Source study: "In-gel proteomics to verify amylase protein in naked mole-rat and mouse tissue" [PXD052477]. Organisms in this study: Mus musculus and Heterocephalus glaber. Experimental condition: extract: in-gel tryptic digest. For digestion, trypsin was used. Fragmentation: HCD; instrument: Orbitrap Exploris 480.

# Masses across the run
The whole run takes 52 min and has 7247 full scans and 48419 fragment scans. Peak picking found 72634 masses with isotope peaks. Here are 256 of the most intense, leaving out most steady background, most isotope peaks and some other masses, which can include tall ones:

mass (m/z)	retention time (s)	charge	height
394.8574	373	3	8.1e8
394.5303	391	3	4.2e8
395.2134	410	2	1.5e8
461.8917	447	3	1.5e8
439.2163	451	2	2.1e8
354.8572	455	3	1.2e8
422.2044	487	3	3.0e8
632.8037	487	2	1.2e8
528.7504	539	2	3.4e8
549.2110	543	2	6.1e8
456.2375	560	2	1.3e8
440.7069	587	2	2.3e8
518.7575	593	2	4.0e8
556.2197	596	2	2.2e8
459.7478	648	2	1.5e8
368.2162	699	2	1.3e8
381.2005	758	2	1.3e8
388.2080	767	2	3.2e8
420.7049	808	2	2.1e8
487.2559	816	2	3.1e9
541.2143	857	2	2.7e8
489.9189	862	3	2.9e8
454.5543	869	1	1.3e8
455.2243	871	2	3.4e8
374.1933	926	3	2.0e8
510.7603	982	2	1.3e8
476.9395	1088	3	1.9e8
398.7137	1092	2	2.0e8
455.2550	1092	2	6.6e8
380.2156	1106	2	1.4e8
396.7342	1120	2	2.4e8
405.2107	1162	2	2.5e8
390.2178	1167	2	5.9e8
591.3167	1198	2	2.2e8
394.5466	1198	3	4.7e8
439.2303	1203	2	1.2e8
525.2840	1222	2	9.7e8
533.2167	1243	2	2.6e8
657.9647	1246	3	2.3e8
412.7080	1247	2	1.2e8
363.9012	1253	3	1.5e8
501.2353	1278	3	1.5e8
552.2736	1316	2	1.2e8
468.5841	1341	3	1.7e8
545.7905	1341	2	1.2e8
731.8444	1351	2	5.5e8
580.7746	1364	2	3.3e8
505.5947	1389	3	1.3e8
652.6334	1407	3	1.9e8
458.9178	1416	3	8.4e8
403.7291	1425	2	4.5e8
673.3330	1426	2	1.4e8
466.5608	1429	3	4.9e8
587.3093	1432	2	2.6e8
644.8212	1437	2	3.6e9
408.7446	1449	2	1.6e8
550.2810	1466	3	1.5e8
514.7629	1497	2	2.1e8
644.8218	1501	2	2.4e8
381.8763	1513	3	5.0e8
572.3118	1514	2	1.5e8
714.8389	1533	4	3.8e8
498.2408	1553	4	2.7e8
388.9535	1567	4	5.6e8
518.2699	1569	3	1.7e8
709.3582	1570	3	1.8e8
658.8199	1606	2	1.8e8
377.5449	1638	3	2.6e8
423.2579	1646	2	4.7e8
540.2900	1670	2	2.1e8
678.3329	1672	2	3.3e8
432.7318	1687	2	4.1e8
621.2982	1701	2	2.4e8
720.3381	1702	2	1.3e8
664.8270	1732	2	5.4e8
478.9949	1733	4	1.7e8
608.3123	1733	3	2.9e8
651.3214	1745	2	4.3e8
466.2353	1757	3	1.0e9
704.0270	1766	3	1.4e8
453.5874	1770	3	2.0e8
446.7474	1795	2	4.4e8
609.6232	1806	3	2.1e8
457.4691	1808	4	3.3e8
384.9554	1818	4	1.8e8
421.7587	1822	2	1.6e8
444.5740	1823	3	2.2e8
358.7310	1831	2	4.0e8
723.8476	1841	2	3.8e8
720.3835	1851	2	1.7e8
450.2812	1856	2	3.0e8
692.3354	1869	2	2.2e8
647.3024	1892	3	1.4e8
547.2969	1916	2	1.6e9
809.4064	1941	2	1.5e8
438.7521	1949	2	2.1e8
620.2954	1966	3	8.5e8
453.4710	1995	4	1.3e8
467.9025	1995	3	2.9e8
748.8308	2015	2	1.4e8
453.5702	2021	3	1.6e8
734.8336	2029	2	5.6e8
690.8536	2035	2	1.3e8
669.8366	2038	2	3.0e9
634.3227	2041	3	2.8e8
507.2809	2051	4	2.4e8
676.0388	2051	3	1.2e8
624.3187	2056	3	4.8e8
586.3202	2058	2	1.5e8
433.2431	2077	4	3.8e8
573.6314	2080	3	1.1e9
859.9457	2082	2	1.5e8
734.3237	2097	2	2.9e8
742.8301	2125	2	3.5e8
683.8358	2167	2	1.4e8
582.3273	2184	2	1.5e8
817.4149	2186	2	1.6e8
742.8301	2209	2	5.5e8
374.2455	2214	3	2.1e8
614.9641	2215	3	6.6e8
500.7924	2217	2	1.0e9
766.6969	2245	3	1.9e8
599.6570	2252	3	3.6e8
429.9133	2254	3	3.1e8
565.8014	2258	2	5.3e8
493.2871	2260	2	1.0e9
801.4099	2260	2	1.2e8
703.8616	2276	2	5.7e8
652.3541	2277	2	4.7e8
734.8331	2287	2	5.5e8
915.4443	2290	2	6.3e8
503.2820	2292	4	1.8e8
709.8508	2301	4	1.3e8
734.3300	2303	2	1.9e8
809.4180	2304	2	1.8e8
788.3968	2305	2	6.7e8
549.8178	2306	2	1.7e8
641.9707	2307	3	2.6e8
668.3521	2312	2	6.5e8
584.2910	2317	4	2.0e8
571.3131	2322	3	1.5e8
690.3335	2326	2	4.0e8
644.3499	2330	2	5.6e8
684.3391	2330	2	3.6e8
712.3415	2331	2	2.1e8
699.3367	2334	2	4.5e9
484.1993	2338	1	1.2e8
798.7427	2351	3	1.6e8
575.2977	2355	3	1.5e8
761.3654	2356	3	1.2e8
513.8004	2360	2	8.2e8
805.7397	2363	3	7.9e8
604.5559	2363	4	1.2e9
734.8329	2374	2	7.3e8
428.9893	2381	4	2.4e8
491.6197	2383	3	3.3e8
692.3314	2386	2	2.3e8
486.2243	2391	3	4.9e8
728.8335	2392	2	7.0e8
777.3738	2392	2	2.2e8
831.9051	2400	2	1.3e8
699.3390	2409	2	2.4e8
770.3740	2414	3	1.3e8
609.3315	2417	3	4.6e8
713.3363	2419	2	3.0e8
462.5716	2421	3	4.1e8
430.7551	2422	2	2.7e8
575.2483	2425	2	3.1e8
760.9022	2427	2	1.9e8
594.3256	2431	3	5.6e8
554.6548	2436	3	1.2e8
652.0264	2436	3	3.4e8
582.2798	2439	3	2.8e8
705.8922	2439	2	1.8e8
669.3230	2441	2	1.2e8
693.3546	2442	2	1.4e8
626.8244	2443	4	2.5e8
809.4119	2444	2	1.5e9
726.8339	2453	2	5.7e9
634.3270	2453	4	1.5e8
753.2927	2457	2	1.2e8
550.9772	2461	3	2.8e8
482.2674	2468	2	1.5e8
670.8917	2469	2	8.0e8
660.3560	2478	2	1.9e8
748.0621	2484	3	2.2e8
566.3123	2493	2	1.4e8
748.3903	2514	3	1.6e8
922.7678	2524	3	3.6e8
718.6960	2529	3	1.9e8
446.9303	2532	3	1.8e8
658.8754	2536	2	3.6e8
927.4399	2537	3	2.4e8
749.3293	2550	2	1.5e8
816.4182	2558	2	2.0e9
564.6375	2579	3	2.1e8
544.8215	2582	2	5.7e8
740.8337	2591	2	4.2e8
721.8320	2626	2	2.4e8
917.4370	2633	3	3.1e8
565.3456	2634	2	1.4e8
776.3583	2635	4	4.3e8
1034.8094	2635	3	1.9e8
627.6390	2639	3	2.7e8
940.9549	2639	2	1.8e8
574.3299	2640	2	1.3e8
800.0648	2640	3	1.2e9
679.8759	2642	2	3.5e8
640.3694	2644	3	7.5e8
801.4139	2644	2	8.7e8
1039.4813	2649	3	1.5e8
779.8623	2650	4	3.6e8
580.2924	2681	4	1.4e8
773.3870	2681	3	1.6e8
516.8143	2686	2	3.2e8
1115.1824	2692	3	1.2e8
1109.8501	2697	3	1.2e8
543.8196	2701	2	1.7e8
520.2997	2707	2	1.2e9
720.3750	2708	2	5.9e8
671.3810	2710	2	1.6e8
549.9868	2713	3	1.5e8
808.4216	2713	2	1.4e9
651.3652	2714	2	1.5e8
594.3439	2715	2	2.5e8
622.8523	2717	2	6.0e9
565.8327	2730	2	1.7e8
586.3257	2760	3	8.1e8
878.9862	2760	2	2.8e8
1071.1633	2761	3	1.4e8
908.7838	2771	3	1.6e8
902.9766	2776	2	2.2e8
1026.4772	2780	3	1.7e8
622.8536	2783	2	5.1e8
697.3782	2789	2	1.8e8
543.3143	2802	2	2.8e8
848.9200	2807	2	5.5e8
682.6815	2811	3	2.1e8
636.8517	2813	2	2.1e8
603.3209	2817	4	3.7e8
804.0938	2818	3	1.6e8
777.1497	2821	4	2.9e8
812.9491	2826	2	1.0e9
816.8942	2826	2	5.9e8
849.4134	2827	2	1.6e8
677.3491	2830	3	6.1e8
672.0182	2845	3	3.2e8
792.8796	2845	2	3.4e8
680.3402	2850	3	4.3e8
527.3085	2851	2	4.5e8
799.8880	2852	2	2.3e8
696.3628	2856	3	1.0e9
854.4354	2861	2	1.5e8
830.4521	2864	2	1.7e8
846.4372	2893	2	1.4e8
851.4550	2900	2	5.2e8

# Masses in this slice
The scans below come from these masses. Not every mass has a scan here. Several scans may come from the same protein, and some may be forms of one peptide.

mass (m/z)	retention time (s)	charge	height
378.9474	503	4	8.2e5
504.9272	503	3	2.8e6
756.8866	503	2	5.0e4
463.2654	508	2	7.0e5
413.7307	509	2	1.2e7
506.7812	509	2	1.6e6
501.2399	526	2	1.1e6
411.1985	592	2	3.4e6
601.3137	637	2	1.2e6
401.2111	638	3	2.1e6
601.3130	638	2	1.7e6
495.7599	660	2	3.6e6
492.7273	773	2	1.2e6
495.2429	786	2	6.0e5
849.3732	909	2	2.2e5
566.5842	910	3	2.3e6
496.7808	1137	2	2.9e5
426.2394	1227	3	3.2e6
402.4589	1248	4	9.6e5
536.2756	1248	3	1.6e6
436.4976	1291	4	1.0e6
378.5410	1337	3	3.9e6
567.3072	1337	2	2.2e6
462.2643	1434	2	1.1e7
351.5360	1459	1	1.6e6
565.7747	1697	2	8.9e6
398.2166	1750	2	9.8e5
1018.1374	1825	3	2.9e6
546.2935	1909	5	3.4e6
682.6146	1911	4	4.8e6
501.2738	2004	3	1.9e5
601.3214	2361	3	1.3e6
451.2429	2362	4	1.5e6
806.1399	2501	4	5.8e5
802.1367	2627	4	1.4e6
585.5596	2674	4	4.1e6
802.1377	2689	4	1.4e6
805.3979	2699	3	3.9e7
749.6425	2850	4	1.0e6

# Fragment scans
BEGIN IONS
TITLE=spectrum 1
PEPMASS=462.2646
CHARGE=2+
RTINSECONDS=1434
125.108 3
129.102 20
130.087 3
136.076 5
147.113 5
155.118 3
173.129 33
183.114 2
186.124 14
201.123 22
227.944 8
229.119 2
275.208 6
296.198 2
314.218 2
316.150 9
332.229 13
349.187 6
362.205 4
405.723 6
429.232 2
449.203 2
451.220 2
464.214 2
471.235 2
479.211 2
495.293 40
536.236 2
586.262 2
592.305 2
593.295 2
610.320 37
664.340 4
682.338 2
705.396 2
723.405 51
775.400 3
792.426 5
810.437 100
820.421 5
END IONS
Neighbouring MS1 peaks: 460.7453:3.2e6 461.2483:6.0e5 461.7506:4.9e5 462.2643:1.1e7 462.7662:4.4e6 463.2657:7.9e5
Annotated peaks: 129.102 (y1-H2O) | 130.087 (y1-NH3) | 136.076 (immonium Y) | 147.113 (y1) | 173.129 (a2) | 183.114 (b2-H2O) | 186.124 (internal-GK) | 201.123 (b2) | 229.119 (internal-LD) | 275.208 (y2) | 296.198 (b3-H2O) | 314.218 (y3-H2O) | 316.150 (internal-SLD) | 332.229 (y3) | 349.187 (internal-YGK) | 362.205 (y6 2+) | 405.723 (y7 2+) | 429.232 (b4) | 449.203 (internal-LDYG) | 464.214 (internal-DYGK) | 479.211 (internal-SLDY) | 495.293 (y4) | 593.295 (y5-NH3) | 610.320 (y5) | 705.396 (y6-H2O) | 723.405 (y6) | 792.426 (y7-H2O) | 810.437 (y7)
Possible peptides: {"LSLDYGKK": "firm"}
Protein: Tubulin alpha-8 chain (Tuba8, Q9JJZ2, Mus musculus)

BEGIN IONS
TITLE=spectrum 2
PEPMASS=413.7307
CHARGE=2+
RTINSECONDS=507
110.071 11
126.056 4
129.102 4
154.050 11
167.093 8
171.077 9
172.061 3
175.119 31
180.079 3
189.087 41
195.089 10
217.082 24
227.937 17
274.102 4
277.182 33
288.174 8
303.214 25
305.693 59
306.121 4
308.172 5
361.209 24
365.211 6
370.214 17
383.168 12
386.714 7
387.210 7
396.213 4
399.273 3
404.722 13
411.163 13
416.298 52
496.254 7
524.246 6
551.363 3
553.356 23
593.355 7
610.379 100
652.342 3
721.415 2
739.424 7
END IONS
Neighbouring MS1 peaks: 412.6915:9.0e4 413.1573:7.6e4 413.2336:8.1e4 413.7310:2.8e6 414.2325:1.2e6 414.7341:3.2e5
Annotated peaks: 110.071 (immonium H) | 167.093 (internal-GH-CO) | 175.119 (y1) | 189.087 (a2) | 195.089 (internal-GH) | 217.082 (b2) | 274.102 (b3) | 277.182 (y4 2+) | 303.214 (y2) | 305.693 (y5 2+) | 308.172 (internal-GHL) | 361.209 (y6-H2O 2+) | 370.214 (y6 2+) | 383.168 (a4) | 399.273 (y3-NH3) | 404.722 (precursor-H2O 2+) | 411.163 (b4) | 416.298 (y3) | 496.254 (a5) | 524.246 (b5) | 553.356 (y4) | 593.355 (y5-NH3) | 610.379 (y5) | 652.342 (b6) | 721.415 (y6-H2O) | 739.424 (y6)
Possible peptides: {"SEGHLKR": "firm"}
Protein: Glial fibrillary acidic protein (Gfap, P03995, Mus musculus)

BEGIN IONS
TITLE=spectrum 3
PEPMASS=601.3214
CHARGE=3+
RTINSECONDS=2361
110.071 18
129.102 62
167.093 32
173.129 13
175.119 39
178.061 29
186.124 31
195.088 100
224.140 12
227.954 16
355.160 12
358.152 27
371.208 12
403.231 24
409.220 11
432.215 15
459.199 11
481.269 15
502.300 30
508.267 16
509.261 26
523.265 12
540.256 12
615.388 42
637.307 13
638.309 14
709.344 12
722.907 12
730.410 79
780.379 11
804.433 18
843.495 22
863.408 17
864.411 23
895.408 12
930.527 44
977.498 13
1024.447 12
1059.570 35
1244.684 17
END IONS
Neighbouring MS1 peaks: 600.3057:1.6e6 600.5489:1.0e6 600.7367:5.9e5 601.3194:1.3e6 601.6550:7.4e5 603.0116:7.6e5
Annotated peaks: 110.071 (immonium H) | 167.093 (a2) | 175.119 (y1) | 186.124 (internal-GK) | 195.088 (b2) | 358.152 (b3) | 403.231 (y3) | 459.199 (b4) | 502.300 (y4) | 540.256 (b5-H2O) | 615.388 (y5) | 722.907 (y13 2+) | 730.410 (y6) | 804.433 (y14 2+) | 843.495 (y7) | 930.527 (y8) | 1059.570 (y9) | 1244.684 (y11)
Possible peptides: {"GHYTVGKESIDLVLDR": "firm"}
Protein: Tubulin alpha-8 chain (Tuba8, Q9JJZ2, Mus musculus)

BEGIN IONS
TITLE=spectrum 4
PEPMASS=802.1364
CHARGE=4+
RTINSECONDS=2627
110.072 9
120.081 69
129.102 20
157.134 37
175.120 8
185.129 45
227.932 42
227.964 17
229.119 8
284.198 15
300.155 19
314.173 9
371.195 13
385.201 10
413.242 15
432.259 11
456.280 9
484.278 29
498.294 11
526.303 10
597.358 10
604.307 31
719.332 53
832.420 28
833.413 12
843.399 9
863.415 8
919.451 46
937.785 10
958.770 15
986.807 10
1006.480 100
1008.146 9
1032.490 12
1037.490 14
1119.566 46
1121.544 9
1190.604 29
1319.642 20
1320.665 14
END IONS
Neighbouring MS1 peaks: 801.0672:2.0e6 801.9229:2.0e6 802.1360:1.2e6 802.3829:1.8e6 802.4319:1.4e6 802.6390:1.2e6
Annotated peaks: 110.072 (immonium H) | 120.081 (immonium F) | 129.102 (y1-H2O) | 157.134 (a2) | 185.129 (b2) | 863.415 (b16 2+) | 958.770 (y26 3+) | 1037.490 (y9)
Possible peptides: {"LAFGESLM(+15.99)THAMTFTAVSEKDNQEGTFVK": "speculative", "LAFGESLMTHAM(+15.99)TFTAVSEKDNQEGTFVK": "speculative"}
The peaks do not settle the modification site.
Protein: Bleomycin hydrolase (Blmh, Q8R016, Mus musculus), if the peptide is right
Apparently also in the isolation window: LAVEALSSLDGDLSGR (2+, m/z 801.92): 175.120 (y1) | 284.198 (b3) | 413.242 (b4) | 432.259 (y4) | 484.278 (b5) | 597.358 (b6) | 604.307 (y6) | 719.332 (y7) | 832.420 (y8) | 919.451 (y9) | 1006.480 (y10) | 1119.566 (y11) | 1190.604 (y12) | 1319.642 (y13)

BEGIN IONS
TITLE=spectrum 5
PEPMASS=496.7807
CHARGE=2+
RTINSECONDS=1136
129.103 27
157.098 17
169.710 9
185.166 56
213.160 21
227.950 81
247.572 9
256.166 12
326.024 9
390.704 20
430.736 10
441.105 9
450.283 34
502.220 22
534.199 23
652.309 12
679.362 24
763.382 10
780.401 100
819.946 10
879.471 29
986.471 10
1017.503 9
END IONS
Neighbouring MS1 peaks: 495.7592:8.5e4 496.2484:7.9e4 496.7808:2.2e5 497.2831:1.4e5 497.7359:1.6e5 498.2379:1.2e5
Annotated peaks: 129.103 (y1-H2O) | 185.166 (a2) | 213.160 (b2) | 390.704 (y6 2+) | 450.283 (y3) | 763.382 (y6-NH3) | 780.401 (y6) | 879.471 (y7)
Possible peptides: {"IVTNDFRK": "firm"}
Protein: Lysosomal Pro-X carboxypeptidase (Prcp, Q7TMR0, Mus musculus)

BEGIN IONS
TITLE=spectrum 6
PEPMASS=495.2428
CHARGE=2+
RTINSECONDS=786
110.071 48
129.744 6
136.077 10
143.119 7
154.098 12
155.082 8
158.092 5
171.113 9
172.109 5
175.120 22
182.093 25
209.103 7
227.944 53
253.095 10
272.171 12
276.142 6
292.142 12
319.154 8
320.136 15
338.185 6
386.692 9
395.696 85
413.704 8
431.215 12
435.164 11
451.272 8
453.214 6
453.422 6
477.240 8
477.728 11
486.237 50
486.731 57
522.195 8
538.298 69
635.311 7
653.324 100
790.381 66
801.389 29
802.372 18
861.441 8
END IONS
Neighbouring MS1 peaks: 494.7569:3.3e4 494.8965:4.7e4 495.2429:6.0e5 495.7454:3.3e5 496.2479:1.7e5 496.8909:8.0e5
Annotated peaks: 110.071 (immonium H) | 136.077 (immonium Y) | 158.092 (y1-NH3) | 172.109 (a2) | 175.120 (y1) | 182.093 (b2-H2O) | 209.103 (internal-AH) | 253.095 (internal-HD) | 319.154 (b3-H2O) | 320.136 (b3-NH3) | 338.185 (y2) | 386.692 (y6-H2O 2+) | 395.696 (y6 2+) | 431.215 (y7 2+) | 435.164 (b4-NH3) | 451.272 (y3) | 486.237 (precursor-H2O 2+) | 486.731 (precursor-NH3 2+) | 522.195 (b5-NH3) | 538.298 (y4) | 635.311 (y5-H2O) | 653.324 (y5) | 790.381 (y6)
Possible peptides: {"QAHDSLYR": "firm"}
Protein: Protein tweety homolog 3 (Ttyh3, Q6P5F7, Mus musculus)

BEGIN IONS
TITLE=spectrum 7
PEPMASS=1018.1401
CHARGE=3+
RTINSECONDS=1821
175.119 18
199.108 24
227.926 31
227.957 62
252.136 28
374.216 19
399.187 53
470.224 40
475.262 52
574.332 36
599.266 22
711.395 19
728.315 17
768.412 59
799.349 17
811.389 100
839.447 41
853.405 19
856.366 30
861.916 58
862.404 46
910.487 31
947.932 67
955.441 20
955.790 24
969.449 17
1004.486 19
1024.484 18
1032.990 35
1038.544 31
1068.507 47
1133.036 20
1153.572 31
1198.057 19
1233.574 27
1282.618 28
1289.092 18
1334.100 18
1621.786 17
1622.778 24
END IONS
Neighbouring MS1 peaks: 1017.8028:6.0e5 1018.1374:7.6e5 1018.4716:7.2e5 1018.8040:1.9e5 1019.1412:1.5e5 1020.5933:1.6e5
Annotated peaks: 175.119 (y1) | 374.216 (y3) | 399.187 (internal-PTAE) | 470.224 (internal-P(+15.99)NLE) | 475.262 (y4) | 574.332 (y5) | 599.266 (internal-PTAEAE) | 711.395 (y6) | 768.412 (y7) | 839.447 (y8) | 910.487 (y9) | 1024.484 (y20-H2O 2+) | 1038.544 (y10) | 1153.572 (y11) | 1198.057 (y23 2+) | 1233.574 (y24 2+) | 1282.618 (y12) | 1289.092 (y25-H2O 2+) | 1622.778 (y15)
Possible peptides: {"STPTAEAEEAGIGDTP(+15.99)NLEDQAAGHVTQAR": "speculative"}
Protein: Microtubule-associated protein (Mapt, A0AAX6S3X9, Heterocephalus glaber), if the peptide is right

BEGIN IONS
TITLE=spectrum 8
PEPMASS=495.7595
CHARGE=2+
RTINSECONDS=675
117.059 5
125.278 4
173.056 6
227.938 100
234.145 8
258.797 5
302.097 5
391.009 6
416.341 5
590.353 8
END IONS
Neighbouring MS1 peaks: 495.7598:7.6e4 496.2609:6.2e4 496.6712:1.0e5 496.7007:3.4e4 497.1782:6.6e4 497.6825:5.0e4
Annotated peaks: 173.056 (b2) | 234.145 (y2) | 302.097 (b3) | 590.353 (y5)
Possible peptides: {"DGEVIKDSK": "firm"}
Protein: Glial fibrillary acidic protein (Gfap, P03995, Mus musculus)

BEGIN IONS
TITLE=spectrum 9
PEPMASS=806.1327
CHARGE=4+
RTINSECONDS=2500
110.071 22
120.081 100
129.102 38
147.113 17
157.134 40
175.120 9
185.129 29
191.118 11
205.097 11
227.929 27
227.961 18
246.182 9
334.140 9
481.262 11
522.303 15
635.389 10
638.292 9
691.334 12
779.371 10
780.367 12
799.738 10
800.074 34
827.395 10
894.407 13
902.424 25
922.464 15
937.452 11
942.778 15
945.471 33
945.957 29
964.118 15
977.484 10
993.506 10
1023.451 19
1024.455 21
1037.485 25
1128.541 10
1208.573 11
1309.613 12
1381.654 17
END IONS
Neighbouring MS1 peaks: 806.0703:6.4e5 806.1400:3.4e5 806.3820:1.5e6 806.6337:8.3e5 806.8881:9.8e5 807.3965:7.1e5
Annotated peaks: 110.071 (immonium H) | 120.081 (immonium F) | 129.102 (y1-H2O) | 147.113 (y1) | 157.134 (a2) | 185.129 (b2) | 205.097 (internal-FG) | 246.182 (y2) | 334.140 (internal-FGE) | 691.334 (y12 2+) | 922.464 (y8) | 964.118 (y26 3+) | 1037.485 (y9) | 1128.541 (y20 2+) | 1381.654 (y12)
Possible peptides: {"LAFGESLM(+15.99)THAM(+15.99)TFTAVSEKDNQEGTFVK": "good"}
Protein: Bleomycin hydrolase (Blmh, Q8R016, Mus musculus)

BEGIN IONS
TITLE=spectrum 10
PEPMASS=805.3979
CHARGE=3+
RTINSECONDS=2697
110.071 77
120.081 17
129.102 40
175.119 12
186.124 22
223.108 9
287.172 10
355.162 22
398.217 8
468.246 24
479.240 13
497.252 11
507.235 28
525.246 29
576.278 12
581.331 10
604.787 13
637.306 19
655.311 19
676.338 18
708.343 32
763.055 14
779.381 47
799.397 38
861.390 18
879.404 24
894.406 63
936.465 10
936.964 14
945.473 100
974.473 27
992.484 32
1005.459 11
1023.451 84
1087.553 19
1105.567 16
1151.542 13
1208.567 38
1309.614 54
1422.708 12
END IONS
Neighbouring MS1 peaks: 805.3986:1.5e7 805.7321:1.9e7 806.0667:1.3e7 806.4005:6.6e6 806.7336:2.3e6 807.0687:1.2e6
Annotated peaks: none made
Possible peptides: none found

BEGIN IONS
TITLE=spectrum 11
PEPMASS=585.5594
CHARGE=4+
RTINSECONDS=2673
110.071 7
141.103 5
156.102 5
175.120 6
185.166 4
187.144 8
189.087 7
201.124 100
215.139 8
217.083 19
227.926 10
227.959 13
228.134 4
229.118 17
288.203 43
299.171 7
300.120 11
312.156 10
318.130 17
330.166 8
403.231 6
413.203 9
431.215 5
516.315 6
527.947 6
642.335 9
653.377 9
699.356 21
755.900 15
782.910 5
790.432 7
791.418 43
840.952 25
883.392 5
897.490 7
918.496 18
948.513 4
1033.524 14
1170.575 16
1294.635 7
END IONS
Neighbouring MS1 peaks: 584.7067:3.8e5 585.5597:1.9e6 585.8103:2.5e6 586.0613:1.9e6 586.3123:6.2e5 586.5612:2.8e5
Annotated peaks: 110.071 (immonium H) | 175.120 (y1) | 187.144 (internal-IT-CO) | 189.087 (internal-TD-CO) | 201.124 (a2) | 215.139 (internal-IT) | 217.083 (internal-TD) | 228.134 (internal-IN) | 229.118 (b2) | 288.203 (y2) | 299.171 (internal-AIN) | 300.120 (internal-TDT-H2O) | 312.156 (b3-H2O) | 318.130 (internal-TDT) | 330.166 (b3) | 403.231 (y3) | 431.215 (internal-ITDT) | 516.315 (y4) | 527.947 (y14 3+) | 642.335 (y11 2+) | 653.377 (y5) | 699.356 (y12 2+) | 755.900 (y13 2+) | 782.910 (y14-NH3 2+) | 790.432 (y6) | 791.418 (y14 2+) | 840.952 (y15 2+) | 897.490 (y16 2+) | 918.496 (y8) | 1033.524 (y9) | 1170.575 (y10)
Possible peptides: {"DITDTLVAINIHDGAHHLDLR": "firm"}
Protein: Lysosomal Pro-X carboxypeptidase (Prcp, Q7TMR0, Mus musculus)

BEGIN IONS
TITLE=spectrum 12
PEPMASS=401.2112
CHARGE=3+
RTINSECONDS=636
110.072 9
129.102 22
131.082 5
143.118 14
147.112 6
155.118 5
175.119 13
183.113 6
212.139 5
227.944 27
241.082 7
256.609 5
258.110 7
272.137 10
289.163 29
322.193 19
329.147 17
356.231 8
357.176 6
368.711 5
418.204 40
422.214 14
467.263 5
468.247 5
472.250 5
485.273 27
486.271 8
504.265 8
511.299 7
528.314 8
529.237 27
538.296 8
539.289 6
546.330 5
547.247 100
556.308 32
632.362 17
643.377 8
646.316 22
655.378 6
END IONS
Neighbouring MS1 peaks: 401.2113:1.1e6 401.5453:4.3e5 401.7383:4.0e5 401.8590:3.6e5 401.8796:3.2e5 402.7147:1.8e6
Annotated peaks: 175.119 (y1) | 258.110 (internal-QE) | 272.137 (y2-NH3) | 289.163 (y2) | 329.147 (internal-QEA) | 356.231 (b3) | 357.176 (internal-VQE) | 418.204 (y3) | 467.263 (b4-H2O) | 468.247 (b4-NH3) | 485.273 (b4) | 528.314 (a5) | 529.237 (y4-H2O) | 538.296 (b5-H2O) | 547.247 (y4) | 556.308 (b5) | 646.316 (y5) | 655.378 (b6)
Possible peptides: {"KVQEAVEENR": "firm"}
Protein: Glycerol kinase (Gk, Q64516, Mus musculus)

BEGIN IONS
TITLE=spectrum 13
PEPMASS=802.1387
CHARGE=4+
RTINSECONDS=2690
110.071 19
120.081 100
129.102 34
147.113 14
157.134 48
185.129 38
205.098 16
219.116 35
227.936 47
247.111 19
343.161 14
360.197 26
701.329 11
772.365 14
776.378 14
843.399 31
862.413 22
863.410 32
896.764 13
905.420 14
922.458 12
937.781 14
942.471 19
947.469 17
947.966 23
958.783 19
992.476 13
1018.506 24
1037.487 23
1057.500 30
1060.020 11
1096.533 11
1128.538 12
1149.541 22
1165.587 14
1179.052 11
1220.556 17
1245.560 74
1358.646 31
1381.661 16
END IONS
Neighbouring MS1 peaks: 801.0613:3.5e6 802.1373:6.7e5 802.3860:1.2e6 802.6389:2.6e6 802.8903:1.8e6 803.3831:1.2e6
Compared with scan 9, this peptide measures about 15.98 Da lighter. Recurring here: that scan's b2, y1, y8, y9, y12 and y20 2+. Shifted by that mass, divided by the ion's charge: that scan's y26 3+ to 958.783.
Annotated peaks: 110.071 (immonium H) | 120.081 (immonium F) | 129.102 (y1-H2O) | 147.113 (y1) | 157.134 (a2) | 185.129 (b2) | 205.098 (internal-FG) | 776.378 (y14 2+) | 863.410 (b16 2+) | 896.764 (y24 3+) | 905.420 (y8-NH3) | 922.458 (y8) | 942.471 (y17-NH3 2+) | 958.783 (y26 3+) | 1037.487 (y9) | 1060.020 (y19 2+) | 1096.533 (y20-CH4SO 2+) | 1128.538 (y20 2+) | 1165.587 (y10) | 1179.052 (y21 2+) | 1381.661 (y12)
Possible peptides: {"LAFGESLMTHAM(+15.99)TFTAVSEKDNQEGTFVK": "good"}
Protein: Bleomycin hydrolase (Blmh, Q8R016, Mus musculus)
Apparently also in the isolation window: M(+15.99)VIGMDVAASEFYR (2+, m/z 802.88): 247.111 (b2) | 360.197 (b3) | 701.329 (y5) | 772.365 (y6) | 843.399 (y7) | 1057.500 (y9) | 1245.560 (y11) | 1358.646 (y12)

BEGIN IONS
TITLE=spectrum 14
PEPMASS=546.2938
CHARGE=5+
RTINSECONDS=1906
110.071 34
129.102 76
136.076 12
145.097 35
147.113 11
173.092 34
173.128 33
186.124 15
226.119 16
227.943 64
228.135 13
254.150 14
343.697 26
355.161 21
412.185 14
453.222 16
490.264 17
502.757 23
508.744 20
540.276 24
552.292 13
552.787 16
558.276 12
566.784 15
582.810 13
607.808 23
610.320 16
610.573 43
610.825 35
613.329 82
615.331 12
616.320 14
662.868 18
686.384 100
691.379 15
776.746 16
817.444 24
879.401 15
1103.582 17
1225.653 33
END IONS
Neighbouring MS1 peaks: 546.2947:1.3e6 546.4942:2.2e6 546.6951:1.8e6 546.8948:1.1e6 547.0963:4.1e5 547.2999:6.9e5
Annotated peaks: 110.071 (immonium H) | 129.102 (y1-H2O) | 145.097 (a2) | 147.113 (y1) | 173.092 (b2) | 186.124 (internal-GK) | 226.119 (internal-PQ) | 228.135 (internal-VQ) | 254.150 (b3-H2O) | 343.697 (y6 2+) | 355.161 (internal-PQE) | 412.185 (internal-PQEG) | 490.264 (y4) | 540.276 (internal-PQEGK) | 613.329 (y11 2+) | 662.868 (y12 2+) | 686.384 (y6) | 691.379 (y18 3+) | 776.746 (y21 3+) | 1225.653 (y11)
Possible peptides: {"ATVQGAQHVFQHVVPQEGKPVTNQK": "good"}
Protein: Bleomycin hydrolase (Blmh, Q8R016, Mus musculus)

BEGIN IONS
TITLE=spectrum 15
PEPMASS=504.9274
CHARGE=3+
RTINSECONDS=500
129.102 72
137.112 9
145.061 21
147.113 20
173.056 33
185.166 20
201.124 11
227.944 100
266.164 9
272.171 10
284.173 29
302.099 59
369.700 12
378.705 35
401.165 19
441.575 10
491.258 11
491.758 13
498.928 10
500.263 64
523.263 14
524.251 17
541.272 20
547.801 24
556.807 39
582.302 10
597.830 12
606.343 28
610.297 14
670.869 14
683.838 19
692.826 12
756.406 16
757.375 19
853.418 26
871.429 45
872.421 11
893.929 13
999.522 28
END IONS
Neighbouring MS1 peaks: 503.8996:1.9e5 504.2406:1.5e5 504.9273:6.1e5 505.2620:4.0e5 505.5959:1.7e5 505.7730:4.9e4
Against scan 8, the neutral mass is about 522.26 Da heavier. Shared peaks include that scan's b2 and b3. Moved by the same mass: scan 8's y2 to 756.406 (y6 here).
Annotated peaks: 129.102 (y1-H2O) | 145.061 (a2) | 147.113 (y1) | 173.056 (b2) | 266.164 (y2-H2O) | 284.173 (y2) | 302.099 (b3) | 369.700 (y6-H2O 2+) | 378.705 (y6 2+) | 401.165 (b4) | 491.258 (y8-H2O 2+) | 491.758 (y8-NH3 2+) | 498.928 (precursor-H2O 3+) | 500.263 (y8 2+) | 523.263 (y4-H2O) | 524.251 (y4-NH3) | 541.272 (y4) | 547.801 (y9-H2O 2+) | 556.807 (y9 2+) | 597.830 (y10-NH3 2+) | 606.343 (y10 2+) | 670.869 (y11 2+) | 683.838 (b12 2+) | 756.406 (y6) | 757.375 (b7) | 853.418 (y7-H2O) | 871.429 (y7) | 999.522 (y8)
Possible peptides: {"DGEVIKDSKQEHK": "firm"}
Protein: Glial fibrillary acidic protein (Gfap, P03995, Mus musculus)

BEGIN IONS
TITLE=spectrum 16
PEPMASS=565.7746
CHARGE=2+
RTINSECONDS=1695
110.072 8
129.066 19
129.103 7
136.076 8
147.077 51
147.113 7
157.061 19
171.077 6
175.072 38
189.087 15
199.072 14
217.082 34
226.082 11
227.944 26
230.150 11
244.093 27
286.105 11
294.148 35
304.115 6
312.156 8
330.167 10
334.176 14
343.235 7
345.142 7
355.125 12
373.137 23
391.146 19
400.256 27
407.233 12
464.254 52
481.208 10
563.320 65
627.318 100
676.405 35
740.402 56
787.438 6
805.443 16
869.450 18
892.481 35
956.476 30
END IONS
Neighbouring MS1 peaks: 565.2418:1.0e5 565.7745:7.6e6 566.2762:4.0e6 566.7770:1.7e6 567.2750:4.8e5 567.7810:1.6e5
Annotated peaks: 129.103 (y1-H2O) | 136.076 (immonium Y) | 147.077 (a2) | 147.113 (y1) | 157.061 (b2-H2O) | 175.072 (b2) | 189.087 (internal-SE-CO) | 199.072 (internal-SE-H2O) | 217.082 (internal-SE) | 230.150 (y2-CH4SO) | 244.093 (b3-H2O) | 286.105 (internal-SSE-H2O) | 294.148 (y2) | 304.115 (internal-SSE) | 312.156 (internal-SEI-H2O) | 330.167 (internal-SEI) | 334.176 (internal-IYG) | 343.235 (y3-CH4SO) | 373.137 (b4-H2O) | 391.146 (b4) | 400.256 (y4-CH4SO) | 407.233 (y3) | 464.254 (y4) | 563.320 (y5-CH4SO) | 627.318 (y5) | 676.405 (y6-CH4SO) | 740.402 (y6) | 805.443 (y7-CH4SO) | 869.450 (y7) | 892.481 (y8-CH4SO) | 956.476 (y8)
Possible peptides: {"SSSEIYGLM(+15.99)K": "firm"}
Protein: Glycerol kinase (Gk, Q64516, Mus musculus)

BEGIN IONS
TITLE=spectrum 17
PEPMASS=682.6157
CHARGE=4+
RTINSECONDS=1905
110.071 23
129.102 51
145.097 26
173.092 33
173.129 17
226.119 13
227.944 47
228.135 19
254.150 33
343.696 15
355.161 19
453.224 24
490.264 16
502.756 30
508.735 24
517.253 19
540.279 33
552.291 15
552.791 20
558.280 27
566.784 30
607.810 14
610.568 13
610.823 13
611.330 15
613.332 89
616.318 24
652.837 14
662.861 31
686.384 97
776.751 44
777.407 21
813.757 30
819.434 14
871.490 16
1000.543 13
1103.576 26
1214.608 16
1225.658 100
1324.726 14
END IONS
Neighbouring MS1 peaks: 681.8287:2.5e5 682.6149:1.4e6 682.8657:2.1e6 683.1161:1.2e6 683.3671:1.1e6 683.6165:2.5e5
Same neutral mass as scan 14, in a different charge state and at about the same time. Shared peaks include scan 14's b2, y4, y6, y6 2+, y11, y11 2+, y12 2+ and y21 3+.
Annotated peaks: 110.071 (immonium H) | 129.102 (y1-H2O) | 145.097 (a2) | 173.092 (b2) | 226.119 (internal-PQ) | 228.135 (internal-VQ) | 254.150 (b3-H2O) | 343.696 (y6 2+) | 355.161 (internal-PQE) | 490.264 (y4) | 540.279 (internal-PQEGK) | 613.332 (y11 2+) | 652.837 (b12 2+) | 662.861 (y12 2+) | 686.384 (y6) | 776.751 (y21 3+) | 819.434 (y22 3+) | 1000.543 (y9) | 1225.658 (y11) | 1324.726 (y12)
Possible peptides: {"ATVQGAQHVFQHVVPQEGKPVTNQK": "good"}
Protein: Bleomycin hydrolase (Blmh, Q8R016, Mus musculus)

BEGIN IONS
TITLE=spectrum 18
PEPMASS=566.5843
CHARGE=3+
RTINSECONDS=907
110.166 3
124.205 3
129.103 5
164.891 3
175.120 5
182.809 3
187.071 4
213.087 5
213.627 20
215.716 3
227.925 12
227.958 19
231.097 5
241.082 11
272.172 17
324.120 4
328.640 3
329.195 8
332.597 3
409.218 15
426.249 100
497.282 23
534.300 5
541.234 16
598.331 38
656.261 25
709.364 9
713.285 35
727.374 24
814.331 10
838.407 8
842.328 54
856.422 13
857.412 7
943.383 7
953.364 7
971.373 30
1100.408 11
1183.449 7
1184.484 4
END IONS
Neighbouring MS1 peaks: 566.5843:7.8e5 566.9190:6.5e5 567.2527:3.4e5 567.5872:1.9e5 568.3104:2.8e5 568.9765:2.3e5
Annotated peaks: 175.120 (y1) | 187.071 (internal-GE) | 213.087 (internal-PD) | 213.627 (y4 2+) | 231.097 (internal-ET) | 272.172 (y2) | 328.640 (b6 2+) | 329.195 (y3) | 409.218 (y4-NH3) | 426.249 (y4) | 497.282 (y5) | 541.234 (b5) | 598.331 (y6) | 656.261 (b6) | 709.364 (y7-H2O) | 713.285 (b7) | 727.374 (y7) | 814.331 (a8) | 838.407 (y8-H2O) | 842.328 (b8) | 856.422 (y8) | 943.383 (a9) | 953.364 (b9-H2O) | 971.373 (b9) | 1100.408 (b10) | 1183.449 (b11-H2O)
Possible peptides: {"RGPDDDGEEETAPGPR": "firm"}
Protein: Protein tweety homolog 3 (Ttyh3, Q6P5F7, Mus musculus)

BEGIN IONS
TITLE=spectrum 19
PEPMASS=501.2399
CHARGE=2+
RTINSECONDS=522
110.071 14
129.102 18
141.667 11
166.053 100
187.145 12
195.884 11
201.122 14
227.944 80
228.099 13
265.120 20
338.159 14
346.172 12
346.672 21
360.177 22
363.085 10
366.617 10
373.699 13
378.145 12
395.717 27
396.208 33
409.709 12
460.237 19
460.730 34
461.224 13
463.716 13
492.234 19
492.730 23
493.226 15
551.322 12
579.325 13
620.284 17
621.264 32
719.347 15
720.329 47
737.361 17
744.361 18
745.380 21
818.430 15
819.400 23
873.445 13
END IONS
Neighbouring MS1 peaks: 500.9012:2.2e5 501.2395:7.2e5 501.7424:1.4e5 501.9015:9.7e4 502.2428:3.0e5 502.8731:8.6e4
Annotated peaks: 110.071 (immonium H) | 166.053 (y1) | 201.122 (y2-CH4SO) | 265.120 (y2) | 360.177 (b6-H2O 2+) | 378.145 (b3-NH3) | 409.709 (b7-H2O 2+) | 492.234 (precursor-H2O 2+) | 492.730 (precursor-NH3 2+) | 620.284 (b5-H2O) | 621.264 (b5-NH3) | 719.347 (b6-H2O) | 720.329 (b6-NH3) | 737.361 (b6) | 744.361 (y6) | 818.430 (b7-H2O) | 819.400 (b7-NH3)
Possible peptides: {"QEHKDVVM(+15.99)": "good"}
Protein: Glial fibrillary acidic protein (Gfap, P03995, Mus musculus)

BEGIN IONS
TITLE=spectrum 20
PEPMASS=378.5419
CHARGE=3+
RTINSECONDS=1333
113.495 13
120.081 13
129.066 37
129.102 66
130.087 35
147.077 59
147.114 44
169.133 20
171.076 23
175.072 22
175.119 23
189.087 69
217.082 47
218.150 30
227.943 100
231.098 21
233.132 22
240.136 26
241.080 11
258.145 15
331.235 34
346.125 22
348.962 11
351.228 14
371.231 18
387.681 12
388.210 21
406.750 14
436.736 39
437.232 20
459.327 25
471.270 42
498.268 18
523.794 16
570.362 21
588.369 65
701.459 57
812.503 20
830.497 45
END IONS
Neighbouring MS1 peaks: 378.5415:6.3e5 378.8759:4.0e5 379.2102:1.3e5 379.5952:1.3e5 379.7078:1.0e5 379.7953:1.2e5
Annotated peaks: 129.102 (y1-H2O) | 130.087 (y1-NH3) | 147.077 (a2) | 147.114 (y1) | 175.072 (b2) | 189.087 (internal-SE-CO) | 217.082 (internal-SE) | 218.150 (y2) | 240.136 (internal-EK-H2O) | 258.145 (internal-EK) | 331.235 (y3) | 346.125 (internal-SEE) | 351.228 (y6 2+) | 371.231 (internal-IEK) | 406.750 (y7-H2O 2+) | 459.327 (y4) | 471.270 (y8-H2O 2+) | 523.794 (y9 2+) | 570.362 (y5-H2O) | 588.369 (y5) | 701.459 (y6) | 812.503 (y7-H2O) | 830.497 (y7)
Possible peptides: {"SSEEIEKLAK": "firm"}
Protein: Glycerol kinase (Gk, Q64516, Mus musculus)

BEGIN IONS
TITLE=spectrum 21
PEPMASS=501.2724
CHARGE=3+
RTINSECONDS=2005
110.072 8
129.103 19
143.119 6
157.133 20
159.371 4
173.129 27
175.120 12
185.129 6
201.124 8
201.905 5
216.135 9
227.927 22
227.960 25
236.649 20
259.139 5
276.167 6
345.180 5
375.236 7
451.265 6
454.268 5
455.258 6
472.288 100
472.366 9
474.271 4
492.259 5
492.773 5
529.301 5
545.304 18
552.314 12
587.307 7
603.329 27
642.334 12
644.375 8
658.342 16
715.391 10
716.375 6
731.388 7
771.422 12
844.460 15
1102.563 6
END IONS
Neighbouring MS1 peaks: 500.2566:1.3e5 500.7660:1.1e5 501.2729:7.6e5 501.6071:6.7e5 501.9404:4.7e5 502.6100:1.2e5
Annotated peaks: 157.133 (a2) | 175.120 (y1) | 185.129 (b2) | 216.135 (internal-SK) | 236.649 (y4 2+) | 259.139 (y2-NH3) | 276.167 (y2) | 345.180 (internal-SKE) | 375.236 (y3) | 455.258 (y4-NH3) | 472.288 (y4) | 529.301 (b5) | 603.329 (y5) | 658.342 (b6) | 731.388 (y6) | 771.422 (b7) | 1102.563 (y9)
Possible peptides: {"ALSKEELQMPVTR": "firm"}
Protein: Katanin p60 ATPase-containing subunit A-like 1 (Katnal1, Q8K0T4, Mus musculus)
Apparently also in the isolation window: SLEAEKEAVAEAVR (3+, m/z 501.27): 201.124 (b2) | 474.271 (y4) | 545.304 (y5) | 644.375 (y6) | 844.460 (y8)

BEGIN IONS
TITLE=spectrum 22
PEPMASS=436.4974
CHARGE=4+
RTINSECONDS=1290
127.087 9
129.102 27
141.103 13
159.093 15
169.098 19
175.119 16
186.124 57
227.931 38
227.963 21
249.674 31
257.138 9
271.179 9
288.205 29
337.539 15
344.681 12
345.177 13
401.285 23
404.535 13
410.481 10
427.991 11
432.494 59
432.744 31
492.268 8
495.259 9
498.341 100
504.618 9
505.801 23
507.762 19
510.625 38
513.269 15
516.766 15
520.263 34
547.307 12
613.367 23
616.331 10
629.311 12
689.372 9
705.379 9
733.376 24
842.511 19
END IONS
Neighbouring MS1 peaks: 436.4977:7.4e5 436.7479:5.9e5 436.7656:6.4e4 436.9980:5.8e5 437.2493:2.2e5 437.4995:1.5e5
Annotated peaks: 141.103 (internal-PA-CO) | 169.098 (internal-PA) | 175.119 (y1) | 186.124 (a2) | 249.674 (y4 2+) | 271.179 (y2-NH3) | 288.205 (y2) | 337.539 (y9 3+) | 345.177 (internal-TKD) | 401.285 (y3) | 498.341 (y4) | 505.801 (y9 2+) | 510.625 (y13 3+) | 513.269 (internal-PATKD) | 520.263 (internal-PREH) | 613.367 (y5) | 705.379 (a6) | 733.376 (b6) | 842.511 (y7)
Possible peptides: {"NVPREHPATKDPLLR": "firm"}
Protein: Protein tweety homolog 3 (Ttyh3, Q6P5F7, Mus musculus)

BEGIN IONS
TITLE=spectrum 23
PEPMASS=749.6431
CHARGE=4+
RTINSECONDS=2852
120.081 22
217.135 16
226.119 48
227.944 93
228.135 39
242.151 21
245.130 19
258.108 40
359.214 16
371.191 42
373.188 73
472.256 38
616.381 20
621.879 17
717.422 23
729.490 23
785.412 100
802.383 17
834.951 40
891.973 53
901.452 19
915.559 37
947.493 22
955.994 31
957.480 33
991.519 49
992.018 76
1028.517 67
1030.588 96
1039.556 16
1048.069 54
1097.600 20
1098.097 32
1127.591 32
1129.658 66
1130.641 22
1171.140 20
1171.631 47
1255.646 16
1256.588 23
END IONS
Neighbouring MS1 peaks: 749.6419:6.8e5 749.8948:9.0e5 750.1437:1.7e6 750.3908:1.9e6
Annotated peaks: 120.081 (immonium F) | 228.135 (b2) | 359.214 (y5 2+) | 373.188 (internal-PQF) | 472.256 (internal-PQFV) | 717.422 (y5) | 785.412 (y13 2+) | 802.383 (b7) | 834.951 (y14 2+) | 891.973 (y15 2+) | 901.452 (b8) | 947.493 (y16-NH3 2+) | 955.994 (y16 2+) | 991.519 (y17 2+) | 992.018 (y17 2+ M+1) | 1039.556 (y18-NH3 2+) | 1048.069 (y18 2+) | 1097.600 (y19 2+) | 1098.097 (y19 2+ M+1) | 1171.140 (y20 2+)
Possible peptides: {"LNSDPQFVLAQNVGTTHDLLDIC(+57.02)LRR": "good"}
Protein: Bleomycin hydrolase (Blmh, Q8R016, Mus musculus)

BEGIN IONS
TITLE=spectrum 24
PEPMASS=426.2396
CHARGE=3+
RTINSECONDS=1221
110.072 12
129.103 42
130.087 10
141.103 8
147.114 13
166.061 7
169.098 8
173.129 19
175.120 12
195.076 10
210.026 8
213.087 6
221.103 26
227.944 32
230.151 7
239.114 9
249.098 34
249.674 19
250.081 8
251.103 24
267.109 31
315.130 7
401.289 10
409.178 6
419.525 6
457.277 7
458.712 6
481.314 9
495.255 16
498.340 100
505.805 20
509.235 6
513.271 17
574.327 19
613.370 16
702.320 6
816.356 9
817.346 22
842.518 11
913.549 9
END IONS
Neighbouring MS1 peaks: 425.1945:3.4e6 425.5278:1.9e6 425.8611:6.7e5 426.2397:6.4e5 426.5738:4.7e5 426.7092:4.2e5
Relative to scan 22, this peptide measures about 466.26 Da lighter. The peaks in common include scan 22's y1, y3, y4, y4 2+, y5, y7 and y9 2+. Shifted by that mass: scan 22's b6 to 267.109 (b2 here).
Annotated peaks: 110.072 (immonium H) | 141.103 (internal-PA-CO) | 169.098 (internal-PA) | 175.120 (y1) | 213.087 (internal-DP) | 230.151 (internal-TK) | 239.114 (a2) | 249.098 (b2-H2O) | 249.674 (y4 2+) | 267.109 (b2) | 401.289 (y3) | 457.277 (y8 2+) | 481.314 (y4-NH3) | 495.255 (b9 2+) | 498.340 (y4) | 505.805 (y9 2+) | 513.271 (internal-PATKD) | 613.370 (y5) | 842.518 (y7) | 913.549 (y8)
Possible peptides: {"EHPATKDPLLR": "firm"}
Protein: Protein tweety homolog 3 (Ttyh3, Q6P5F7, Mus musculus)

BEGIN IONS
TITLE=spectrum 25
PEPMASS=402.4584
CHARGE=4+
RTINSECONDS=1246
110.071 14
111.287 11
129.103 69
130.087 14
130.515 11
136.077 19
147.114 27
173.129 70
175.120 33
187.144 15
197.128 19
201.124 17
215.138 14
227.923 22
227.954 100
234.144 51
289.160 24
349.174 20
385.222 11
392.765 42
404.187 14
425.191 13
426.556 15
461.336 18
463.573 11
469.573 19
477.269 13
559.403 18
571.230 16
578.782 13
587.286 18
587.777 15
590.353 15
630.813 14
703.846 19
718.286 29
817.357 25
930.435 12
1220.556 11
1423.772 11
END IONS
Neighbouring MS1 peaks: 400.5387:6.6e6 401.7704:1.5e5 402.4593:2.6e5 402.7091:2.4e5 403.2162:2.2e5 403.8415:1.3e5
Annotated peaks: 129.103 (y1-H2O) | 130.087 (y1-NH3) | 147.114 (y1) | 173.129 (a2) | 201.124 (b2) | 234.144 (y2) | 349.174 (y3) | 426.556 (y11 3+) | 469.573 (y12 3+) | 477.269 (y4) | 590.353 (y5) | 630.813 (y11-NH3 2+) | 703.846 (y12 2+)
Possible peptides: {"TVEMRDGEVIKDSK": "firm"}
Protein: Glial fibrillary acidic protein (Gfap, P03995, Mus musculus)

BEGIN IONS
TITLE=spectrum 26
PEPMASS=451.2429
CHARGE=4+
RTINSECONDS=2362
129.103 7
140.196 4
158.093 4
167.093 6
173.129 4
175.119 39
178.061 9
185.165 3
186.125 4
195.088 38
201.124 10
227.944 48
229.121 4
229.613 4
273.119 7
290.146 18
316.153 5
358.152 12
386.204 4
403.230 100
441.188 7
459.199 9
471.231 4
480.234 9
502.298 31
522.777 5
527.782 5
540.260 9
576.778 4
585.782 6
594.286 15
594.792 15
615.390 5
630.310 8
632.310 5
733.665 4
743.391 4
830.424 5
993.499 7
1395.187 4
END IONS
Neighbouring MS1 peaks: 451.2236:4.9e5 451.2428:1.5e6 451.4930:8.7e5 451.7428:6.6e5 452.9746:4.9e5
Same neutral mass as scan 3, at another charge and at about the same time. The peaks in common include scan 3's b2, b3, b4, y1, y3, y4 and y5.
Annotated peaks: 158.093 (y1-NH3) | 167.093 (a2) | 173.129 (internal-TV-CO) | 175.119 (y1) | 186.125 (internal-GK) | 195.088 (b2) | 201.124 (internal-TV) | 273.119 (y2-NH3) | 290.146 (y2) | 316.153 (internal-SID) | 358.152 (b3) | 386.204 (y3-NH3) | 403.230 (y3) | 441.188 (b4-H2O) | 459.199 (b4) | 471.231 (b9-H2O 2+) | 480.234 (b9 2+) | 502.298 (y4) | 540.260 (b5-H2O) | 585.782 (b11-NH3 2+) | 594.286 (b11 2+) | 594.792 (b11 2+ M+1) | 615.390 (y5) | 743.391 (b7)
Possible peptides: {"GHYTVGKESIDLVLDR": "firm"}
Protein: Tubulin alpha-8 chain (Tuba8, Q9JJZ2, Mus musculus)

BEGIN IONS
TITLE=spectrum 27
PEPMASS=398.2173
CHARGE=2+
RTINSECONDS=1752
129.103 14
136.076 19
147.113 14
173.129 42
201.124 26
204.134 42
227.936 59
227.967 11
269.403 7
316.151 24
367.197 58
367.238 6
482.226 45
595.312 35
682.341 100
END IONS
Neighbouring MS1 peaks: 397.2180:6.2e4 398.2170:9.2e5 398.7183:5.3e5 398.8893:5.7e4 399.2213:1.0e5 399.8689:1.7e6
Against scan 1, the neutral mass is about 128.09 Da lighter. The peaks in common include that scan's b2 and y1. Moved by the same mass: scan 1's y3 to 204.134 (y2 here), y4 to 367.197 (y3 here), y5 to 482.226 (y4 here), y6 to 595.312 (y5 here), y7 to 682.341 (y6 here).
Annotated peaks: 129.103 (y1-H2O) | 136.076 (immonium Y) | 147.113 (y1) | 173.129 (a2) | 201.124 (b2) | 204.134 (y2) | 316.151 (internal-SLD) | 367.197 (y3) | 482.226 (y4) | 595.312 (y5) | 682.341 (y6)
Possible peptides: {"LSLDYGK": "firm"}
Protein: Tubulin alpha-8 chain (Tuba8, Q9JJZ2, Mus musculus)

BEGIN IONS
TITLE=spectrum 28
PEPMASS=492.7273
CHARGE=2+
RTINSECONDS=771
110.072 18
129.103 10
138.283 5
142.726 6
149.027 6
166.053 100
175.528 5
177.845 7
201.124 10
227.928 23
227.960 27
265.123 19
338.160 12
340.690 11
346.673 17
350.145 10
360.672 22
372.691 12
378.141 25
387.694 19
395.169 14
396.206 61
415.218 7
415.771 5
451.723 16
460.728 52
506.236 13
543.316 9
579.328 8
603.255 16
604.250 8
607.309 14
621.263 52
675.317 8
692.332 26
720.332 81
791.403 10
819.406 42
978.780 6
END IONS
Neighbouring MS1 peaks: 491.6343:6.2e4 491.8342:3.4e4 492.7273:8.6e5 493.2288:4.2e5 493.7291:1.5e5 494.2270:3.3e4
Against scan 19, the neutral mass is about 17.03 Da lighter. Recurring here: that scan's y1 and y2. Shifted by that mass: that scan's b6 to 720.332.
Annotated peaks: 110.072 (immonium H) | 166.053 (y1) | 201.124 (y2-CH4SO) | 265.123 (y2) | 340.690 (y6-CH4SO 2+) | 350.145 (a3) | 360.672 (b6 2+) | 372.691 (y6 2+) | 378.141 (b3) | 415.218 (y4-CH4SO) | 460.728 (precursor-CH4SO 2+) | 506.236 (b4) | 543.316 (y5-CH4SO) | 603.255 (b5-H2O) | 607.309 (y5) | 621.263 (b5) | 692.332 (a6) | 720.332 (b6) | 791.403 (a7) | 819.406 (b7)
Possible peptides: {"(-17.03)-QEHKDVVM(+15.99)": "firm"}
Protein: Glial fibrillary acidic protein (Gfap, P03995, Mus musculus)

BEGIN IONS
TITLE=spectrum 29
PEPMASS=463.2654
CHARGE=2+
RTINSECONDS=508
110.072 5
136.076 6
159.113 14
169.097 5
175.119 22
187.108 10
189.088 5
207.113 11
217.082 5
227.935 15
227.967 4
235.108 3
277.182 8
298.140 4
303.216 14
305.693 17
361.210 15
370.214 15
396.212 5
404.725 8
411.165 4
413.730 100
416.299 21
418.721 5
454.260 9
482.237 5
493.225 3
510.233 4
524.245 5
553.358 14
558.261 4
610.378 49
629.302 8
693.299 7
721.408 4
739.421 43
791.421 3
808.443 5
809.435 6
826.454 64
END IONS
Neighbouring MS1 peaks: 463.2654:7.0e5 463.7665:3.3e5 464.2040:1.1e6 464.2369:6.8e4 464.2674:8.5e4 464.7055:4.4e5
Relative to scan 2, this peptide measures about 99.07 Da heavier. The two peak together, so the shorter may have broken off the longer in the ion source. Recurring here: scan 2's y2, y3, y4, y4 2+, y5, y5 2+, y6 and y6 2+. Shifted by that mass: scan 2's b4 to 510.233 (b5 here).
Annotated peaks: 110.072 (immonium H) | 159.113 (a2) | 169.097 (b2-H2O) | 175.119 (y1) | 187.108 (b2) | 189.088 (internal-SE-CO) | 217.082 (internal-SE) | 277.182 (y4 2+) | 298.140 (b3-H2O) | 303.216 (y2) | 305.693 (y5 2+) | 361.210 (y6-H2O 2+) | 370.214 (y6 2+) | 404.725 (y7-H2O 2+) | 411.165 (internal-SEGH) | 413.730 (y7 2+) | 416.299 (y3) | 454.260 (precursor-H2O 2+) | 482.237 (a5) | 510.233 (b5) | 553.358 (y4) | 610.378 (y5) | 721.408 (y6-H2O) | 739.421 (y6) | 808.443 (y7-H2O) | 809.435 (y7-NH3) | 826.454 (y7)
Possible peptides: {"VSEGHLKR": "firm"}
Protein: Glial fibrillary acidic protein (Gfap, P03995, Mus musculus)

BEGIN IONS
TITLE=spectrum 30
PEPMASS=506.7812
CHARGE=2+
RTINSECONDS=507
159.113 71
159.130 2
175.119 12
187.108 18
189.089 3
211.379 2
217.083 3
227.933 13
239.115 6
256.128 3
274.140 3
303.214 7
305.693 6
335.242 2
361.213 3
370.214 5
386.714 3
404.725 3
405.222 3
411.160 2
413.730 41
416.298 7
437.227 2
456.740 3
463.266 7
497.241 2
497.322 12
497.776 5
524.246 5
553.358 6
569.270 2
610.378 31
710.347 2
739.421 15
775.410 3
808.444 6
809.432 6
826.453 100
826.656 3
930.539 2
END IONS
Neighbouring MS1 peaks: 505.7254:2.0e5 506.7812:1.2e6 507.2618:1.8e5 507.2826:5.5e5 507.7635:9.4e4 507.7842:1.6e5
Compared with scan 29, the neutral mass is about 87.03 Da heavier. The two peak together, so the shorter may have broken off the longer in the ion source. Recurring here: scan 29's y3, y4, y5, y5 2+, y6, y6 2+, y7 and y7 2+. Shifted by that mass: scan 29's b2 to 274.140 (b3 here).
Annotated peaks: 159.113 (a2) | 175.119 (y1) | 187.108 (b2) | 189.089 (internal-SE-CO) | 217.083 (internal-SE) | 256.128 (b3-H2O) | 274.140 (b3) | 303.214 (y2) | 305.693 (y5 2+) | 361.213 (y6-H2O 2+) | 370.214 (y6 2+) | 404.725 (y7-H2O 2+) | 411.160 (internal-SEGH) | 413.730 (y7 2+) | 416.298 (y3) | 463.266 (y8 2+) | 497.776 (precursor-H2O 2+) | 553.358 (y4) | 610.378 (y5) | 710.347 (b7) | 739.421 (y6) | 808.444 (y7-H2O) | 809.432 (y7-NH3) | 826.453 (y7)
Possible peptides: {"SVSEGHLKR": "firm"}
Protein: Glial fibrillary acidic protein (Gfap, P03995, Mus musculus)

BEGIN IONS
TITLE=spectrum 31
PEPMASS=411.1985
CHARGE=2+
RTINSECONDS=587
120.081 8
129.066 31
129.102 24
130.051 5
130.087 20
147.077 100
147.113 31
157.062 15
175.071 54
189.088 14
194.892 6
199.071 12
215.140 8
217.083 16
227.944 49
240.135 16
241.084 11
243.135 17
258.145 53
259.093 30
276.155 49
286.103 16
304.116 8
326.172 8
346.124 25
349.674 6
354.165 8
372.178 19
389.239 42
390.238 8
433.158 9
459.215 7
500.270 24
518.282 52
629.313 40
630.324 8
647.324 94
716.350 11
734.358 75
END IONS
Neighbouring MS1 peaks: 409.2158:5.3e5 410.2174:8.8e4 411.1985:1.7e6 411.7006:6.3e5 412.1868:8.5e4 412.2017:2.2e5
Compared with scan 20, this peptide measures about 312.22 Da lighter. Recurring here: that scan's b2 and y1. Moved by the same mass: scan 20's y5 to 276.155 (y2 here), y6 to 389.239 (y3 here), y7 to 518.282 (y4 here).
Annotated peaks: 129.102 (y1-H2O) | 130.087 (y1-NH3) | 147.077 (a2) | 147.113 (y1) | 157.062 (b2-H2O) | 175.071 (b2) | 189.088 (internal-SE-CO) | 199.071 (internal-SE-H2O) | 215.140 (internal-EI-CO) | 217.083 (internal-SE) | 241.084 (internal-EE-H2O) | 243.135 (internal-EI) | 258.145 (y2-H2O) | 259.093 (internal-EE) | 276.155 (y2) | 286.103 (b3-H2O) | 304.116 (b3) | 346.124 (internal-SEE) | 354.165 (internal-EEI-H2O) | 372.178 (internal-EEI) | 389.239 (y3) | 433.158 (b4) | 500.270 (y4-H2O) | 518.282 (y4) | 629.313 (y5-H2O) | 647.324 (y5) | 716.350 (y6-H2O) | 734.358 (y6)
Possible peptides: {"SSEEIEK": "firm"}
Protein: Glycerol kinase (Gk, Q64516, Mus musculus) (or a close relative)

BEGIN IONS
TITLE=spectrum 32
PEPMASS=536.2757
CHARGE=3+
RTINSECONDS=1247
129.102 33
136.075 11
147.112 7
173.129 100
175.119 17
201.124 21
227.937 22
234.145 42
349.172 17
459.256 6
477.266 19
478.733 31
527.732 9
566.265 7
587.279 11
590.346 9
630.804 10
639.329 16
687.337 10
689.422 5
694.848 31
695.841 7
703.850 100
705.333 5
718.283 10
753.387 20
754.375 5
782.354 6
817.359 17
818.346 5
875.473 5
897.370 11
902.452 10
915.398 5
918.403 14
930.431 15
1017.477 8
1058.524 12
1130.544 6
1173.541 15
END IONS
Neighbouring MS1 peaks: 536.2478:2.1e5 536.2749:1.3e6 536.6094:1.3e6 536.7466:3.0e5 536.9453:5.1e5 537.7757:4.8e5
The same neutral mass as scan 25, in a different charge state and at about the same time. The peaks in common include scan 25's b2, y1, y2, y3, y4, y5 and y12 2+.
Annotated peaks: 129.102 (y1-H2O) | 147.112 (y1) | 173.129 (a2) | 201.124 (b2) | 234.145 (y2) | 349.172 (y3) | 459.256 (y4-H2O) | 477.266 (y4) | 590.346 (y5) | 639.329 (y11 2+) | 687.337 (b12 2+) | 689.422 (y6) | 694.848 (y12-H2O 2+) | 703.850 (y12 2+) | 753.387 (y13 2+) | 875.473 (y8) | 918.403 (b8) | 1017.477 (b9) | 1130.544 (b10)
Possible peptides: {"TVEMRDGEVIKDSK": "firm"}
Protein: Glial fibrillary acidic protein (Gfap, P03995, Mus musculus)

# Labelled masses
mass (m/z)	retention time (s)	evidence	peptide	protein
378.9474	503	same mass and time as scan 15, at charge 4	DGEVIKDSKQEHK	Gfap
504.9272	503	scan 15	DGEVIKDSKQEHK	Gfap
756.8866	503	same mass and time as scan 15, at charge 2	DGEVIKDSKQEHK	Gfap
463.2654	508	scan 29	VSEGHLKR	Gfap
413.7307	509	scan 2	SEGHLKR	Gfap
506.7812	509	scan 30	SVSEGHLKR	Gfap
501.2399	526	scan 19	QEHKDVVM(+15.99)	Gfap
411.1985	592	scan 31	SSEEIEK	Gk (or a close relative)
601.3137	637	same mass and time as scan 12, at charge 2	KVQEAVEENR	Gk
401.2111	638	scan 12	KVQEAVEENR	Gk
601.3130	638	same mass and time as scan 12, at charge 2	KVQEAVEENR	Gk
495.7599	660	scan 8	DGEVIKDSK	Gfap
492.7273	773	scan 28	(-17.03)-QEHKDVVM(+15.99)	Gfap
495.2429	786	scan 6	QAHDSLYR	Ttyh3
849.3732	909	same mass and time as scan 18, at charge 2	RGPDDDGEEETAPGPR	Ttyh3
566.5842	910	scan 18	RGPDDDGEEETAPGPR	Ttyh3
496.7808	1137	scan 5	IVTNDFRK	Prcp
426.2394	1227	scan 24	EHPATKDPLLR	Ttyh3
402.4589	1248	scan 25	TVEMRDGEVIKDSK	Gfap
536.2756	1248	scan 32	TVEMRDGEVIKDSK	Gfap
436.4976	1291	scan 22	NVPREHPATKDPLLR	Ttyh3
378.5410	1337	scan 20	SSEEIEKLAK	Gk
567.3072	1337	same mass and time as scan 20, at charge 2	SSEEIEKLAK	Gk
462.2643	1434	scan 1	LSLDYGKK	Tuba8
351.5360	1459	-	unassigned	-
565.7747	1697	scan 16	SSSEIYGLM(+15.99)K	Gk
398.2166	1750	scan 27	LSLDYGK	Tuba8
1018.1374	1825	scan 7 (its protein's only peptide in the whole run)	STPTAEAEEAGIGDTP(+15.99)NLEDQAAGHVTQAR (only a guess)	Mapt, if the peptide is right (rests on one peptide)
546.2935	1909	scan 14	ATVQGAQHVFQHVVPQEGKPVTNQK	Blmh
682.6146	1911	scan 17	ATVQGAQHVFQHVVPQEGKPVTNQK	Blmh
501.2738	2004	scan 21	ALSKEELQMPVTR	Katnal1
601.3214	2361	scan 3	GHYTVGKESIDLVLDR	Tuba8
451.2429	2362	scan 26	GHYTVGKESIDLVLDR	Tuba8
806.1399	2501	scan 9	LAFGESLM(+15.99)THAM(+15.99)TFTAVSEKDNQEGTFVK	Blmh
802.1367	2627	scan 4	LAFGESLM(+15.99)THAMTFTAVSEKDNQEGTFVK (only a guess)	Blmh, if the peptide is right
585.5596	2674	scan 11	DITDTLVAINIHDGAHHLDLR	Prcp
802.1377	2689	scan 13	LAFGESLMTHAM(+15.99)TFTAVSEKDNQEGTFVK	Blmh
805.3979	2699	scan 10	unassigned	-
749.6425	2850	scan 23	LNSDPQFVLAQNVGTTHDLLDIC(+57.02)LRR	Blmh

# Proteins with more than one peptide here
- Scans 1, 3, 26 and 27: 3 peptides of Tubulin alpha-8 chain (Tuba8, Q9JJZ2, Mus musculus). These scans cover residues 106-121 and 157-164 of its 449 residues.
- Scans 2, 8, 15, 19, 25, 28, 29, 30 and 32: 7 peptides of Glial fibrillary acidic protein (Gfap, P03995, Mus musculus). These scans cover residues 395-403 and 409-430 of its 430 residues.
- Scans 5 and 11: 2 peptides of Lysosomal Pro-X carboxypeptidase (Prcp, Q7TMR0, Mus musculus). These scans cover residues 219-226 and 438-458 of its 491 residues.
- Scans 6, 18, 22 and 24: 4 peptides of Protein tweety homolog 3 (Ttyh3, Q6P5F7, Mus musculus). These scans cover residues 331-345 and 417-440 of its 524 residues.
- Scans 9, 13, 14, 17 and 23: 3 peptides of Bleomycin hydrolase (Blmh, Q8R016, Mus musculus). These scans cover residues 18-68 and 363-391 of its 455 residues. Scan 4 may belong here too.
- Scans 12, 16, 20 and 31: 4 peptides of Glycerol kinase (Gk, Q64516, Mus musculus). These scans cover residues 163-172, 235-244 and 347-356 of its 559 residues. 1 of the peptides could also come from a close relative.